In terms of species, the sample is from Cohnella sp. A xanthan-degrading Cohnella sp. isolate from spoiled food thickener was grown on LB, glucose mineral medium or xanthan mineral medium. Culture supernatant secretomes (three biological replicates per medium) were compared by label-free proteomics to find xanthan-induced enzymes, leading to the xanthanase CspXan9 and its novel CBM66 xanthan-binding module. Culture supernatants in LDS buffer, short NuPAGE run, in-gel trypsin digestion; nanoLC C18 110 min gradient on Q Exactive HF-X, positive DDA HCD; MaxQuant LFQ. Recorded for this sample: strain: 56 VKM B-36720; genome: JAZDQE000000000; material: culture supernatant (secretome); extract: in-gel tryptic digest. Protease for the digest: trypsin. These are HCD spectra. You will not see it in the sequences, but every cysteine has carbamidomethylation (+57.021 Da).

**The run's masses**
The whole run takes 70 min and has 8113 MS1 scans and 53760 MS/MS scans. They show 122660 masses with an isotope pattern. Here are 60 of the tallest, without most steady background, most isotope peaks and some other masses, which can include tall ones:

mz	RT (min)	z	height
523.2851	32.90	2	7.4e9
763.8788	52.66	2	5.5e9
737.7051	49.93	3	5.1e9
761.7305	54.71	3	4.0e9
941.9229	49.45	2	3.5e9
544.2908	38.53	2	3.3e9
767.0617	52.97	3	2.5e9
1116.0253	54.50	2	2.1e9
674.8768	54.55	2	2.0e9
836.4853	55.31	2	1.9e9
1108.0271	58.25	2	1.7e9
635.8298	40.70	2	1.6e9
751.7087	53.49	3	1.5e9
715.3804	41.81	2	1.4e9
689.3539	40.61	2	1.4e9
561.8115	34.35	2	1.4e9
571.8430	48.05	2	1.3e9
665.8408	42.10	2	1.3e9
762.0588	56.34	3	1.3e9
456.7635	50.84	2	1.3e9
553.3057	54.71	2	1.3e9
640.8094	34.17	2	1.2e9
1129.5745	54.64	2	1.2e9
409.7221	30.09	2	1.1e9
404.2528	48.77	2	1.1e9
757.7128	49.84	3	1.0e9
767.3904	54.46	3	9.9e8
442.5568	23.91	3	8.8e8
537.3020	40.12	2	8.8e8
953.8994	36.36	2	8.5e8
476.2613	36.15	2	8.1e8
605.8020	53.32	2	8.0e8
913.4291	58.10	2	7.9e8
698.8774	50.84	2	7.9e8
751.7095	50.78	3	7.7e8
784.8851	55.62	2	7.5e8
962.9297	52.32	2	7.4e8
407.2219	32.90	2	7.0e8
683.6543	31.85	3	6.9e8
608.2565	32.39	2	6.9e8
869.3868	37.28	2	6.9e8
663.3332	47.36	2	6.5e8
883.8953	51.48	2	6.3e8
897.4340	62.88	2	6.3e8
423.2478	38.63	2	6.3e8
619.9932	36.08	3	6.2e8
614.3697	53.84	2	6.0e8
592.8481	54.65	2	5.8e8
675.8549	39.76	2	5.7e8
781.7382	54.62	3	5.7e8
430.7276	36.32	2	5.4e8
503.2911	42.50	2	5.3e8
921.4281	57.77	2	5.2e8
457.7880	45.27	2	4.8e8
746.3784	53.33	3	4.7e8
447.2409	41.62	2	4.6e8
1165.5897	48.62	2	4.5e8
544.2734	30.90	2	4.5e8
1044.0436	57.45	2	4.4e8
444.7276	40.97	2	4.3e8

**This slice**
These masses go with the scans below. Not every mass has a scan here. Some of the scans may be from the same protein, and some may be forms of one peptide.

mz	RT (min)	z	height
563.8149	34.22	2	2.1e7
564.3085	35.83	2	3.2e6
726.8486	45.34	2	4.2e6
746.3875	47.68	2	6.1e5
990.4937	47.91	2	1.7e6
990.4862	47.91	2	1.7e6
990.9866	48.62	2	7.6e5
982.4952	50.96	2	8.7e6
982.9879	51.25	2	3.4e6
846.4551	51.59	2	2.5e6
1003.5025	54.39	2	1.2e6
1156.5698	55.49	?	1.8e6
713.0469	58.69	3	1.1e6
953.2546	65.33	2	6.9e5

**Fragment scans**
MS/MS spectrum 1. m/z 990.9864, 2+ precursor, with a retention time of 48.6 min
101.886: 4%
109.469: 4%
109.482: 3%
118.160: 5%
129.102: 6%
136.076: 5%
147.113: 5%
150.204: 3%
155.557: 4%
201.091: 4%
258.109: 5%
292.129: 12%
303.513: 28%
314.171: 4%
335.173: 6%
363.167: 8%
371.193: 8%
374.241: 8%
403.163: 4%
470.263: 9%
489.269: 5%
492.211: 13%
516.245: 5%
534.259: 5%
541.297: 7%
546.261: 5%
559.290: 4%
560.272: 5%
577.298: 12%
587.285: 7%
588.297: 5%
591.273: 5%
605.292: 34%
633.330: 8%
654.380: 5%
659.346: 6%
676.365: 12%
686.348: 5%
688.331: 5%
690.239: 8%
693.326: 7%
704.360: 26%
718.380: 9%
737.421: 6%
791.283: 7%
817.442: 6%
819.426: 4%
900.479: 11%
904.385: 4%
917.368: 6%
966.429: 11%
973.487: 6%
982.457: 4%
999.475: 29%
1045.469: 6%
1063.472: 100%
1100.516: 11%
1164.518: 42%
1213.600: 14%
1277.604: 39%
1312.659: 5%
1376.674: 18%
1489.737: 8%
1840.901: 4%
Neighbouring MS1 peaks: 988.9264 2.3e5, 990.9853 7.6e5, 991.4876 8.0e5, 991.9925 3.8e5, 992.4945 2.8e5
Possible identities: {"AYGAELVLTPGSEGM(+15.99)N(+0.98)GAVK": "near certain"}
Source protein: Cysteine synthase (cysK, A0ABT6TR73, Cohnella hashimotonis)
Matched peaks: 147.11 y1+, 374.24 y4+, 489.27 y5+, 693.33 y7+, 966.43 y10+, 1063.47 y11+, 1164.52 y12+, 1277.60 y13+, 1376.67 y14+, 1489.74 y15+, 292.13 b3+, 363.17 b4+, 492.21 b5+, 605.29 b6+, 704.36 b7+, 817.44 b8+, 129.10 y1-H2O+, 999.48 y11-CH4SO+, 1045.47 y11-H2O+, 1100.52 y12-CH4SO+, 1213.60 y13-CH4SO+, 587.29 b6-H2O+, 686.35 b7-H2O+, 900.48 b9-H2O+, 335.17 a4+, 577.30 a6+, 676.37 a7+, 982.46 parent-NH3++, 258.11 internal GAE, 314.17 internal AEL, 371.19 internal GAEL, 136.08 imm. Y

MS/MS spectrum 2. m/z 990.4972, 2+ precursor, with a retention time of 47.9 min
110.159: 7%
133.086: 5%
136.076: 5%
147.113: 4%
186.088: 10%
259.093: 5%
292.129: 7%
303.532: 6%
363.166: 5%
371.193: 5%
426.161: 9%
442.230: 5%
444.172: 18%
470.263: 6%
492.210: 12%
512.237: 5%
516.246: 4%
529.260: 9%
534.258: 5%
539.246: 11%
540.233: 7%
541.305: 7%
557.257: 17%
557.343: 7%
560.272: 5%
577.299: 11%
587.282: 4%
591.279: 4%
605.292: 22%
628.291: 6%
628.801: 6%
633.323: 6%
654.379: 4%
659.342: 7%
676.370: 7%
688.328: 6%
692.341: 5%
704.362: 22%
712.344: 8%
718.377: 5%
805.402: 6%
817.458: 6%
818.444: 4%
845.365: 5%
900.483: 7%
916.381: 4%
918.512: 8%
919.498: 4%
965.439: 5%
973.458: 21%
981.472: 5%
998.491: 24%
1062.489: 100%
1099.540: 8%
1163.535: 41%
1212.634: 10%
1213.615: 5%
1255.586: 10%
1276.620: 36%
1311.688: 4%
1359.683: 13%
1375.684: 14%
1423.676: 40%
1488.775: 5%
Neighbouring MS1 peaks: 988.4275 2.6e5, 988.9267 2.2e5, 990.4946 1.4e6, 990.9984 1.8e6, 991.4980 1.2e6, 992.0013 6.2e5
Compared with scan 1, the neutral mass is about 0.98 Da lighter. Shared peaks include that scan's b3+, b4+, b5+, b6+, b7+ and y1+. Shifted by that mass: that scan's y7+ to 692.34, y10+ to 965.44, y11+ to 1062.49, y12+ to 1163.54, y13+ to 1276.62.
Possible identities: {"AYGAELVLTPGSEGM(+15.99)NGAVK": "near certain"}
Source protein: Cysteine synthase (cysK, A0ABT6TR73, Cohnella hashimotonis)
Matched peaks: 147.11 y1+, 692.34 y7+, 965.44 y10+, 1062.49 y11+, 1163.54 y12+, 1276.62 y13+, 1375.68 y14+, 1488.78 y15+, 292.13 b3+, 363.17 b4+, 492.21 b5+, 605.29 b6+, 704.36 b7+, 998.49 y11-CH4SO+, 1099.54 y12-CH4SO+, 1311.69 y14-CH4SO+, 587.28 b6-H2O+, 900.48 b9-H2O+, 577.30 a6+, 676.37 a7+, 371.19 internal GAEL, 136.08 imm. Y

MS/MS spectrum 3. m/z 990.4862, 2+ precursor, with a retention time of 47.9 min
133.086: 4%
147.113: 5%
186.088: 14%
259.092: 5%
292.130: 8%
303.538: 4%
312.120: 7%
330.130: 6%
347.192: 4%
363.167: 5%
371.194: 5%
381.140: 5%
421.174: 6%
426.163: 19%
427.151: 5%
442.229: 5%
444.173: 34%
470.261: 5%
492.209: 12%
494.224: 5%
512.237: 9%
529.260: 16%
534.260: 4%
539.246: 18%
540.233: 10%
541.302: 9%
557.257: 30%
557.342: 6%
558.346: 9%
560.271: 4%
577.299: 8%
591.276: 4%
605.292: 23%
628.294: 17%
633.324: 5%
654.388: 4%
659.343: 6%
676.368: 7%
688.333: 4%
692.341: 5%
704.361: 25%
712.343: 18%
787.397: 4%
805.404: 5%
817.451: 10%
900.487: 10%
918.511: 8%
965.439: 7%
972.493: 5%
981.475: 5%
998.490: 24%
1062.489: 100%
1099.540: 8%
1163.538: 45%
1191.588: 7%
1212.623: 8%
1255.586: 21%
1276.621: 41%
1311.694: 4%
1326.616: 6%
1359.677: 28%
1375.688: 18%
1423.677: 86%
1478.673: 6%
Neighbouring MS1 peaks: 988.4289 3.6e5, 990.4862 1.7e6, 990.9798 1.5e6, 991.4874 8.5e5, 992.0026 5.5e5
Same precursor as scan 2 and at about the same time. Shared peaks include that scan's b7+, y1+, y7+, y10+, y11+, y12+, y13+ and y14+.
Possible identities: {"AYGAELVLTPGSEGM(+15.99)NGAVK": "very likely"}
Source protein: Cysteine synthase (cysK, A0ABT6TR73, Cohnella hashimotonis)
Matched peaks: 147.11 y1+, 692.34 y7+, 965.44 y10+, 1062.49 y11+, 1163.54 y12+, 1276.62 y13+, 1375.69 y14+, 292.13 b3+, 363.17 b4+, 492.21 b5+, 605.29 b6+, 704.36 b7+, 817.45 b8+, 998.49 y11-CH4SO+, 1099.54 y12-CH4SO+, 1212.62 y13-CH4SO+, 1311.69 y14-CH4SO+, 900.49 b9-H2O+, 577.30 a6+, 676.37 a7+, 371.19 internal GAEL, 421.17 internal YGAE

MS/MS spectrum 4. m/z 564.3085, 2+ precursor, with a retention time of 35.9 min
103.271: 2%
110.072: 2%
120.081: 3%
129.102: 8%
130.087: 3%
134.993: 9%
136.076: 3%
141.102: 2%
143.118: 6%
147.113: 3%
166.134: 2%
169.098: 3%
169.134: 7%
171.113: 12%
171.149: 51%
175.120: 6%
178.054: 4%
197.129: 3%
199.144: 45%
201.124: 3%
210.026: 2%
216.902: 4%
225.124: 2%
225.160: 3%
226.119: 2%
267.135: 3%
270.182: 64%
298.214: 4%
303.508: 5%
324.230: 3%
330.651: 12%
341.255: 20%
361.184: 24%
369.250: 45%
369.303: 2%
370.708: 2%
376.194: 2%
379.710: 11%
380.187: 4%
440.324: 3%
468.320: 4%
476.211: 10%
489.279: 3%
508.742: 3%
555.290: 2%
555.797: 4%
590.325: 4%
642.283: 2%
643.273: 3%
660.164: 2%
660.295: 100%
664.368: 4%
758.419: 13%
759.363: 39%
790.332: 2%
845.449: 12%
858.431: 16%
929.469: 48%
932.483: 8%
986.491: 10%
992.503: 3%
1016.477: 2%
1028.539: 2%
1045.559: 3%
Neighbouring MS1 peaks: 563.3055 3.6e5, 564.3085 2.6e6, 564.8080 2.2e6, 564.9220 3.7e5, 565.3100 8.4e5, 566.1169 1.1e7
Possible identities: {"VVAVVPSN(+0.98)GER": "near certain"}
Source protein: Cysteine synthase (cysK, A0ABT6TR73, Cohnella hashimotonis)
Matched peaks: 175.12 y1+, 361.18 y3+, 476.21 y4+, 660.30 y6+, 330.65 y6++, 759.36 y7+, 380.19 y7++, 858.43 y8+, 929.47 y9+, 1028.54 y10+, 199.14 b2+, 270.18 b3+, 369.25 b4+, 468.32 b5+, 642.28 y6-H2O+, 643.27 y6-NH3+, 171.15 a2+, 341.26 a4+, 440.32 a5+, 555.80 parent-NH3++, 143.12 internal VA-CO, 169.13 internal VP-CO, 171.11 internal VA, 197.13 internal VP

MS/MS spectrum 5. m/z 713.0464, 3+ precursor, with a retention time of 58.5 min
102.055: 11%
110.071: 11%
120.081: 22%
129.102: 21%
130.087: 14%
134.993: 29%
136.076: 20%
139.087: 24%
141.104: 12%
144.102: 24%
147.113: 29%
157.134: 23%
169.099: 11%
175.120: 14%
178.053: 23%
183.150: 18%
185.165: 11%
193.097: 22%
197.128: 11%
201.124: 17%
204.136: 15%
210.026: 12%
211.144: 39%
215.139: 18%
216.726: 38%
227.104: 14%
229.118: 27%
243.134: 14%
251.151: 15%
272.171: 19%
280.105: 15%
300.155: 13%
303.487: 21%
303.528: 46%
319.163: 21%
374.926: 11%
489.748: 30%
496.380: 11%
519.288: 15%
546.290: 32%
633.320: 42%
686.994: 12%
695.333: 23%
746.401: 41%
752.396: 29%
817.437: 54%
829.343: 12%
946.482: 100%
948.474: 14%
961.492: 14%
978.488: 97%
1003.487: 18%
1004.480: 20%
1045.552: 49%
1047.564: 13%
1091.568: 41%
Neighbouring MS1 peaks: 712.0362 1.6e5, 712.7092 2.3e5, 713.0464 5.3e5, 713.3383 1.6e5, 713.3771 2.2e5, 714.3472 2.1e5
Possible identities: {"IHLETTGPEIVEAINSLDGK as its M+1 isotope": "near certain"}
Source protein: Cysteine synthase (cysK, A0ABT6TR73, Cohnella hashimotonis)
Matched peaks: 147.11 y1+, 204.14 y2+, 319.16 y3+, 519.29 y5+, 633.32 y6+, 746.40 y7+, 817.44 y8+, 946.48 y9+, 1045.55 y10+, 251.15 b2+, 752.40 b7+, 978.49 b9+, 489.75 b9++, 1091.57 b10+, 546.29 b10++, 129.10 y1-H2O+, 130.09 y1-NH3+, 201.12 internal SL, 215.14 internal LE-CO, 227.10 internal PE, 229.12 internal VE, 243.13 internal LE, 300.16 internal VEA, 102.06 imm. E, 110.07 imm. H

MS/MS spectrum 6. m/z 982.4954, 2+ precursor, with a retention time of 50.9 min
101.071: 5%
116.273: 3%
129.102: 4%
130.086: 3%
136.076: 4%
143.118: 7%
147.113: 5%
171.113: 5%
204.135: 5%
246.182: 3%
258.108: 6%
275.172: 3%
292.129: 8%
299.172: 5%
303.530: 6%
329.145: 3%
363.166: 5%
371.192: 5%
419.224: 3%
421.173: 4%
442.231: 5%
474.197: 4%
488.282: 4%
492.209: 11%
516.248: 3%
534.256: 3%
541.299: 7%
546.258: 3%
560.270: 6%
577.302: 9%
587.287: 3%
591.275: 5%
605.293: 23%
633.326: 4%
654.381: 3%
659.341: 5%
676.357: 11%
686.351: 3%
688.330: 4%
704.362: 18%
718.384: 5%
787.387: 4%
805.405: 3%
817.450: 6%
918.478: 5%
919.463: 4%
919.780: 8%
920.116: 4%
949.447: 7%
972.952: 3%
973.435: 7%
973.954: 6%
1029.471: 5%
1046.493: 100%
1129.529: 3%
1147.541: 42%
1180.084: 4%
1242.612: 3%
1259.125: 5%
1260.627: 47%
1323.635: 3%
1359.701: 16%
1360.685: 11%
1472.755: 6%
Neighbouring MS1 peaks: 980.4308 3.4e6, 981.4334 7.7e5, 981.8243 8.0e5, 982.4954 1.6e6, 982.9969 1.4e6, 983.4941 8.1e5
Relative to scan 3, the neutral mass is about 15.98 Da lighter. The peaks in common include that scan's b3+, b4+, b5+, b6+, b7+, b8+ and y1+. Moved by the same mass: that scan's y10+ to 949.45, y11+ to 1046.49, y12+ to 1147.54, y13+ to 1260.63, y14+ to 1359.70.
Possible identities: {"AYGAELVLTPGSEGMNGAVK": "near certain"}
Source protein: Cysteine synthase (cysK, A0ABT6TR73, Cohnella hashimotonis)
Matched peaks: 147.11 y1+, 246.18 y2+, 488.28 y5+, 949.45 y10+, 1046.49 y11+, 1147.54 y12+, 1260.63 y13+, 1359.70 y14+, 292.13 b3+, 363.17 b4+, 492.21 b5+, 605.29 b6+, 704.36 b7+, 817.45 b8+, 129.10 y1-H2O+, 130.09 y1-NH3+, 1029.47 y11-NH3+, 1129.53 y12-H2O+, 1242.61 y13-H2O+, 474.20 b5-H2O+, 587.29 b6-H2O+, 686.35 b7-H2O+, 577.30 a6+, 143.12 internal AV-CO, 171.11 internal AV, 258.11 internal GAE, 371.19 internal GAEL, 421.17 internal YGAE, 136.08 imm. Y

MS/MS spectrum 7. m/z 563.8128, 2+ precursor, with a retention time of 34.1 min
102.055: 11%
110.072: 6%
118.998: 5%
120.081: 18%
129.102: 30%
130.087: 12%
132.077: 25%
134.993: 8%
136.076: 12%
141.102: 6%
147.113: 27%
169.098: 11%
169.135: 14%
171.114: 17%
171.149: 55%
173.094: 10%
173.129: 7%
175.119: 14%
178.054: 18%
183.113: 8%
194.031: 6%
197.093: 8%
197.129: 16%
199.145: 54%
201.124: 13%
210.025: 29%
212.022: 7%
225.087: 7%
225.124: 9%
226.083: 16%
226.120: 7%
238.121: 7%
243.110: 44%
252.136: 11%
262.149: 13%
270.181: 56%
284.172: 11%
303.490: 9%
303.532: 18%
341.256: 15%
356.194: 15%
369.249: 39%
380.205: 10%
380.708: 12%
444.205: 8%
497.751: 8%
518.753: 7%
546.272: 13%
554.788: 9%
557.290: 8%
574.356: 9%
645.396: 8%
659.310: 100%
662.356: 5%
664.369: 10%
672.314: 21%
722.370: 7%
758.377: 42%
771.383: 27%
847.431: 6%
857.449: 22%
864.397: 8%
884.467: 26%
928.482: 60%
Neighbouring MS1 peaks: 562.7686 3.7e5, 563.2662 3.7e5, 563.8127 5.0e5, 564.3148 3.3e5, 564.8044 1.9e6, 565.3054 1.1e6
Compared with scan 4, this peptide measures about 0.99 Da lighter. Recurring here: that scan's b2+, b3+, b4+ and y1+. Moved by the same mass: that scan's y6+ to 659.31, y7+ to 758.38, y8+ to 857.45, y9+ to 928.48.
Possible identities: {"VVAVVPSNGER": "likely"}
Source protein: Cysteine synthase (cysK, A0ABT6TR73, Cohnella hashimotonis), if the peptide is right
Matched peaks: 175.12 y1+, 659.31 y6+, 758.38 y7+, 857.45 y8+, 928.48 y9+, 199.15 b2+, 270.18 b3+, 369.25 b4+, 171.15 a2+, 341.26 a4+, 102.06 imm. E

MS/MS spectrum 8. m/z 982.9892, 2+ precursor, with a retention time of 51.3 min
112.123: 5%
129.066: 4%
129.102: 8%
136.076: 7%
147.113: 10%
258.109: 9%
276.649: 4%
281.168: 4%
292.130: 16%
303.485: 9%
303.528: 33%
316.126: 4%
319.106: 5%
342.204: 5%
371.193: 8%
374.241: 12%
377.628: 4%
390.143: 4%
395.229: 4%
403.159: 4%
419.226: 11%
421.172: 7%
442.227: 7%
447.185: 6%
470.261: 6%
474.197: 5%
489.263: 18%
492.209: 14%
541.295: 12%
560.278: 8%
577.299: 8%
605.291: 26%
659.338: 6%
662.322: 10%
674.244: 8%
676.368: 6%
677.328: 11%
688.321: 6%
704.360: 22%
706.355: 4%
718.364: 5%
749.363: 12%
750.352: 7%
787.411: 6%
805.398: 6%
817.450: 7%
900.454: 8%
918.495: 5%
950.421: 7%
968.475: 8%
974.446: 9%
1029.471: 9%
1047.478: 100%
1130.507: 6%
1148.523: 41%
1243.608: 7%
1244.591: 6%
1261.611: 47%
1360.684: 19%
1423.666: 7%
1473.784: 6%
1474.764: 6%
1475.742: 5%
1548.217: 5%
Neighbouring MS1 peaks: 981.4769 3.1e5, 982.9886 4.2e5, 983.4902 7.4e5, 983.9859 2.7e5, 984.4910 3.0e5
Against scan 6, this peptide measures about 0.99 Da heavier. The peaks in common include that scan's b3+, b5+, b6+, b7+, b8+ and y1+. Shifted by that mass: that scan's y5+ to 489.26, y10+ to 950.42, y11+ to 1047.48, y12+ to 1148.52, y13+ to 1261.61.
Possible identities: {"AYGAELVLTPGSEGMN(+0.98)GAVK": "near certain"}
Source protein: Cysteine synthase (cysK, A0ABT6TR73, Cohnella hashimotonis)
Matched peaks: 147.11 y1+, 374.24 y4+, 489.26 y5+, 677.33 y7+, 950.42 y10+, 1047.48 y11+, 1148.52 y12+, 1261.61 y13+, 1360.68 y14+, 1473.78 y15+, 292.13 b3+, 492.21 b5+, 605.29 b6+, 704.36 b7+, 817.45 b8+, 918.50 b9+, 129.10 y1-H2O+, 1029.47 y11-H2O+, 1130.51 y12-H2O+, 1243.61 y13-H2O+, 1244.59 y13-NH3+, 474.20 b5-H2O+, 577.30 a6+, 676.37 a7+, 129.07 internal GA, 258.11 internal GAE, 342.20 internal ELV, 371.19 internal GAEL, 421.17 internal YGAE, 136.08 imm. Y

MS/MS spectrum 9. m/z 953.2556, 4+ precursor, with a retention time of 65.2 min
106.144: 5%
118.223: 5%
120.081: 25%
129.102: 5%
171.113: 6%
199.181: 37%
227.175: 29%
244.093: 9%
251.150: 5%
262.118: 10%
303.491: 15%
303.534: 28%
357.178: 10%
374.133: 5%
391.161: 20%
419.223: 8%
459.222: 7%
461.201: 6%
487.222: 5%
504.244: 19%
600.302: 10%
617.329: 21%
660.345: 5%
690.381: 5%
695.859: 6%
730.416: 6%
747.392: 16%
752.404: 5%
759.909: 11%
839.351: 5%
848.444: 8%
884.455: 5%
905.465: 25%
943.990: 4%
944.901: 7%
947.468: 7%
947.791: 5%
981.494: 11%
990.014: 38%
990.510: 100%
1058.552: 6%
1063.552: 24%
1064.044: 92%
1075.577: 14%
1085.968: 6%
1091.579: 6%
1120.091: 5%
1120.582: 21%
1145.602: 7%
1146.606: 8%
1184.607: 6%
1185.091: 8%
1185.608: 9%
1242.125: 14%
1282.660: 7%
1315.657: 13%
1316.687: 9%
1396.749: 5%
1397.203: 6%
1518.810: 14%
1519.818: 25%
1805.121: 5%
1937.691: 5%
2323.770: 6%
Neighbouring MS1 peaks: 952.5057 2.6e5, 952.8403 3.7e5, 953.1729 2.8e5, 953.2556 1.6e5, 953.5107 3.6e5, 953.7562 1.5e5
Possible identities: {"IHLETTGPEIVEAINSLDGKLDAFVAGIGTGGTISGAGK as its M+1 isotope": "very likely"}
Source protein: Cysteine synthase (cysK, A0ABT6TR73, Cohnella hashimotonis)
Matched peaks: 419.22 y5+, 690.38 y8+, 747.39 y9+, 848.44 y10+, 905.47 y11+, 1075.58 y13+, 1146.61 y14+, 251.15 b2+, 752.40 b7+, 1091.58 b10+, 660.35 b12++, 695.86 b13++, 1282.66 b24++, 129.10 y1-H2O+, 1058.55 y13-NH3+, 120.08 imm. F

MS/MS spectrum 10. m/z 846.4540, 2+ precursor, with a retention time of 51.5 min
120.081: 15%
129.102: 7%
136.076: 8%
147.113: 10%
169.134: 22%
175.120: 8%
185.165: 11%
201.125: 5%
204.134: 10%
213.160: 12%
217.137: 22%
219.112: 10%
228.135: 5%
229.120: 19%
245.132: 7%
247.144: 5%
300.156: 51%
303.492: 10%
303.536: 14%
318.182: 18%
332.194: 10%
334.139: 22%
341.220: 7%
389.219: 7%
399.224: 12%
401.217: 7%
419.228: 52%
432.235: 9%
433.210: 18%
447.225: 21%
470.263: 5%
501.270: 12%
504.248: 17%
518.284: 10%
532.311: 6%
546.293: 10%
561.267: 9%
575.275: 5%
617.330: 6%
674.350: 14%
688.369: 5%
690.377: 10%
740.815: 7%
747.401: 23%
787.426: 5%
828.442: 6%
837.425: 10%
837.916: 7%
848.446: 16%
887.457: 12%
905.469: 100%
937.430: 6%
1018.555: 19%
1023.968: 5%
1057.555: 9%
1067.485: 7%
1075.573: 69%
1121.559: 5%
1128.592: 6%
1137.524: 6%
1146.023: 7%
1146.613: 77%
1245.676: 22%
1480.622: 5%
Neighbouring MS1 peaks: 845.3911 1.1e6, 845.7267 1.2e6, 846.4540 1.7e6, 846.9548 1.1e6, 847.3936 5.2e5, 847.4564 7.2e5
Possible identities: {"LDAFVAGIGTGGTISGAGK": "near certain"}
Source protein: Cysteine synthase (cysK, A0ABT6TR73, Cohnella hashimotonis)
Matched peaks: 147.11 y1+, 204.13 y2+, 332.19 y4+, 419.23 y5+, 532.31 y6+, 690.38 y8+, 747.40 y9+, 848.45 y10+, 905.47 y11+, 1018.56 y12+, 1075.57 y13+, 1146.61 y14+, 1245.68 y15+, 229.12 b2+, 300.16 b3+, 447.23 b4+, 546.29 b5+, 617.33 b6+, 674.35 b7+, 787.43 b8+, 129.10 y1-H2O+, 401.22 y5-H2O+, 887.46 y11-H2O+, 501.27 y12-NH3++, 1057.56 y13-H2O+, 1128.59 y14-H2O+, 688.37 y16-NH3++, 201.13 a2+, 219.11 internal AF, 228.14 internal VAG, 247.14 internal FV, 318.18 internal AFV, 334.14 internal DAF, 341.22 internal VAGI, 389.22 internal AFVA, 433.21 internal DAFV, 120.08 imm. F

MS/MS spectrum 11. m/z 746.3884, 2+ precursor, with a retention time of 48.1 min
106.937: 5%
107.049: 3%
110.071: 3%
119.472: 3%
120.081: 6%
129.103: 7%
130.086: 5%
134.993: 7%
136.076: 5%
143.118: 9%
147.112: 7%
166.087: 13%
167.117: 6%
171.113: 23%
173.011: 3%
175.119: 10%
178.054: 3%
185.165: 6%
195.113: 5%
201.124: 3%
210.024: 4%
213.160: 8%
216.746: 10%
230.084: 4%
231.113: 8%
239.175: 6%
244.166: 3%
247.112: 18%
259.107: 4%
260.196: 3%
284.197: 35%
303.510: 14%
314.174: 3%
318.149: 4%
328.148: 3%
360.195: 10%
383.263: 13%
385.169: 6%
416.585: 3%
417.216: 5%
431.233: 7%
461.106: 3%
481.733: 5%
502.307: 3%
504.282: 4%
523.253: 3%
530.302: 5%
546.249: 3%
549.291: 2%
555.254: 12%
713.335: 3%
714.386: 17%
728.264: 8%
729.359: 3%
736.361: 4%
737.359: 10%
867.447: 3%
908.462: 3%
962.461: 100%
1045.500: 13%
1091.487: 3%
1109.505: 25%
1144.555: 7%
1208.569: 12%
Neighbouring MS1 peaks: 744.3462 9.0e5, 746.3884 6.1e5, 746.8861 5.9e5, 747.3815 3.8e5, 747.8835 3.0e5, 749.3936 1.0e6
Possible identities: {"AVIVM(+15.99)PETMSLER": "very likely"}
Source protein: Cysteine synthase (cysK, A0ABT6TR73, Cohnella hashimotonis)
Matched peaks: 175.12 y1+, 504.28 y4+, 736.36 y6+, 962.46 y8+, 481.73 y8++, 1109.51 y9+, 555.25 y9++, 1208.57 y10+, 171.11 b2+, 284.20 b3+, 383.26 b4+, 530.30 b5+, 1045.50 y9-CH4SO+, 1091.49 y9-H2O+, 523.25 y9-CH4SO++, 546.25 y9-H2O++, 143.12 a2+, 502.31 a5+, 714.39 parent-CH4SO++, 185.17 internal VI-CO, 201.12 internal SL, 213.16 internal VI, 247.11 internal VM(+15.99), 328.15 internal PET, 360.20 internal IVM(+15.99)

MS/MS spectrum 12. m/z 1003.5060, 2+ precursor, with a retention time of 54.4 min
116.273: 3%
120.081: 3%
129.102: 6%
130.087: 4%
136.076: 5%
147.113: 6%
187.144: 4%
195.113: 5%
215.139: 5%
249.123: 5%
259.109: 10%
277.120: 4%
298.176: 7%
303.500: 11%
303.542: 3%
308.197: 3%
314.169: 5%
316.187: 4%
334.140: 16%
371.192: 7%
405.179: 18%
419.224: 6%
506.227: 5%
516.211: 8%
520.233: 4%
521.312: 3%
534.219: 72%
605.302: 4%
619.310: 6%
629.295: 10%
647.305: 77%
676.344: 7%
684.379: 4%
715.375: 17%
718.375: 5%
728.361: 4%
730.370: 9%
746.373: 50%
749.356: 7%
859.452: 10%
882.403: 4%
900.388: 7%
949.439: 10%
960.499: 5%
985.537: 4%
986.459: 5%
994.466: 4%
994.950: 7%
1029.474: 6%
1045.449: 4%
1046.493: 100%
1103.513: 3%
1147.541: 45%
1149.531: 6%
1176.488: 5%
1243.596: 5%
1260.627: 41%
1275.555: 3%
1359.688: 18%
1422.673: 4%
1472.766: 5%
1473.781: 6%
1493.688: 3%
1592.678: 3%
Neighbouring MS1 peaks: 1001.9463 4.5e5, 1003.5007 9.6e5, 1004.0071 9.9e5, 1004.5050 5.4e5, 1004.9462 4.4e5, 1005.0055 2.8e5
Against scan 6, the neutral mass is about 42.02 Da heavier. The peaks in common include that scan's y1+, y10+, y11+, y12+, y13+ and y14+. Moved by the same mass: that scan's b4+ to 405.18, b5+ to 534.22, b6+ to 647.31, b7+ to 746.37, b8+ to 859.45.
Possible identities: {"(+42.01)-AYGAELVLTPGSEGMNGAVK": "very likely"}
Source protein: Cysteine synthase (cysK, A0ABT6TR73, Cohnella hashimotonis)
Matched peaks: 147.11 y1+, 676.34 y7+, 949.44 y10+, 1046.49 y11+, 1147.54 y12+, 1260.63 y13+, 1359.69 y14+, 1472.77 y15+, 277.12 b2+, 334.14 b3+, 405.18 b4+, 534.22 b5+, 647.31 b6+, 746.37 b7+, 859.45 b8+, 960.50 b9+, 129.10 y1-H2O+, 130.09 y1-NH3+, 1029.47 y11-NH3+, 1243.60 y13-NH3+, 259.11 b2-H2O+, 516.21 b5-H2O+, 629.30 b6-H2O+, 728.36 b7-H2O+, 249.12 a2+, 506.23 a5+, 619.31 a6+, 718.38 a7+, 187.14 internal LT-CO, 215.14 internal LT, 314.17 internal AEL, 371.19 internal GAEL, 136.08 imm. Y, 1473.78 y15+ iso1

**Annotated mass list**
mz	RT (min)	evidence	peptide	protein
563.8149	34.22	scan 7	VVAVVPSNGER (uncertain)	cysK, if the peptide is right
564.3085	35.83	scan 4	VVAVVPSN(+0.98)GER	cysK
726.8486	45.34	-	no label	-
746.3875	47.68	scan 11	AVIVM(+15.99)PETMSLER	cysK
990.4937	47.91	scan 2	AYGAELVLTPGSEGM(+15.99)NGAVK	cysK
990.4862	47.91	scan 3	AYGAELVLTPGSEGM(+15.99)NGAVK	cysK
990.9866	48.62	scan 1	AYGAELVLTPGSEGM(+15.99)N(+0.98)GAVK	cysK
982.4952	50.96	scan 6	AYGAELVLTPGSEGMNGAVK	cysK
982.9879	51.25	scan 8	AYGAELVLTPGSEGMN(+0.98)GAVK	cysK
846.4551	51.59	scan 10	LDAFVAGIGTGGTISGAGK	cysK
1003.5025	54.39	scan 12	(+42.01)-AYGAELVLTPGSEGMNGAVK	cysK
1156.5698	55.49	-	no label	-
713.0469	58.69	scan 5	IHLETTGPEIVEAINSLDGK as its M+1 isotope	cysK
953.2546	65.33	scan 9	IHLETTGPEIVEAINSLDGKLDAFVAGIGTGGTISGAGK as its M+1 isotope	cysK

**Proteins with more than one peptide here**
- Scans 1, 2, 3, 4, 5, 6, 8, 9, 10, 11 and 12: 6 peptides of Cysteine synthase (cysK, A0ABT6TR73, Cohnella hashimotonis). These scans cover residues 91-103, 109-128, 154-192 and 291-301 of its 312 residues. Scan 7 may belong here too.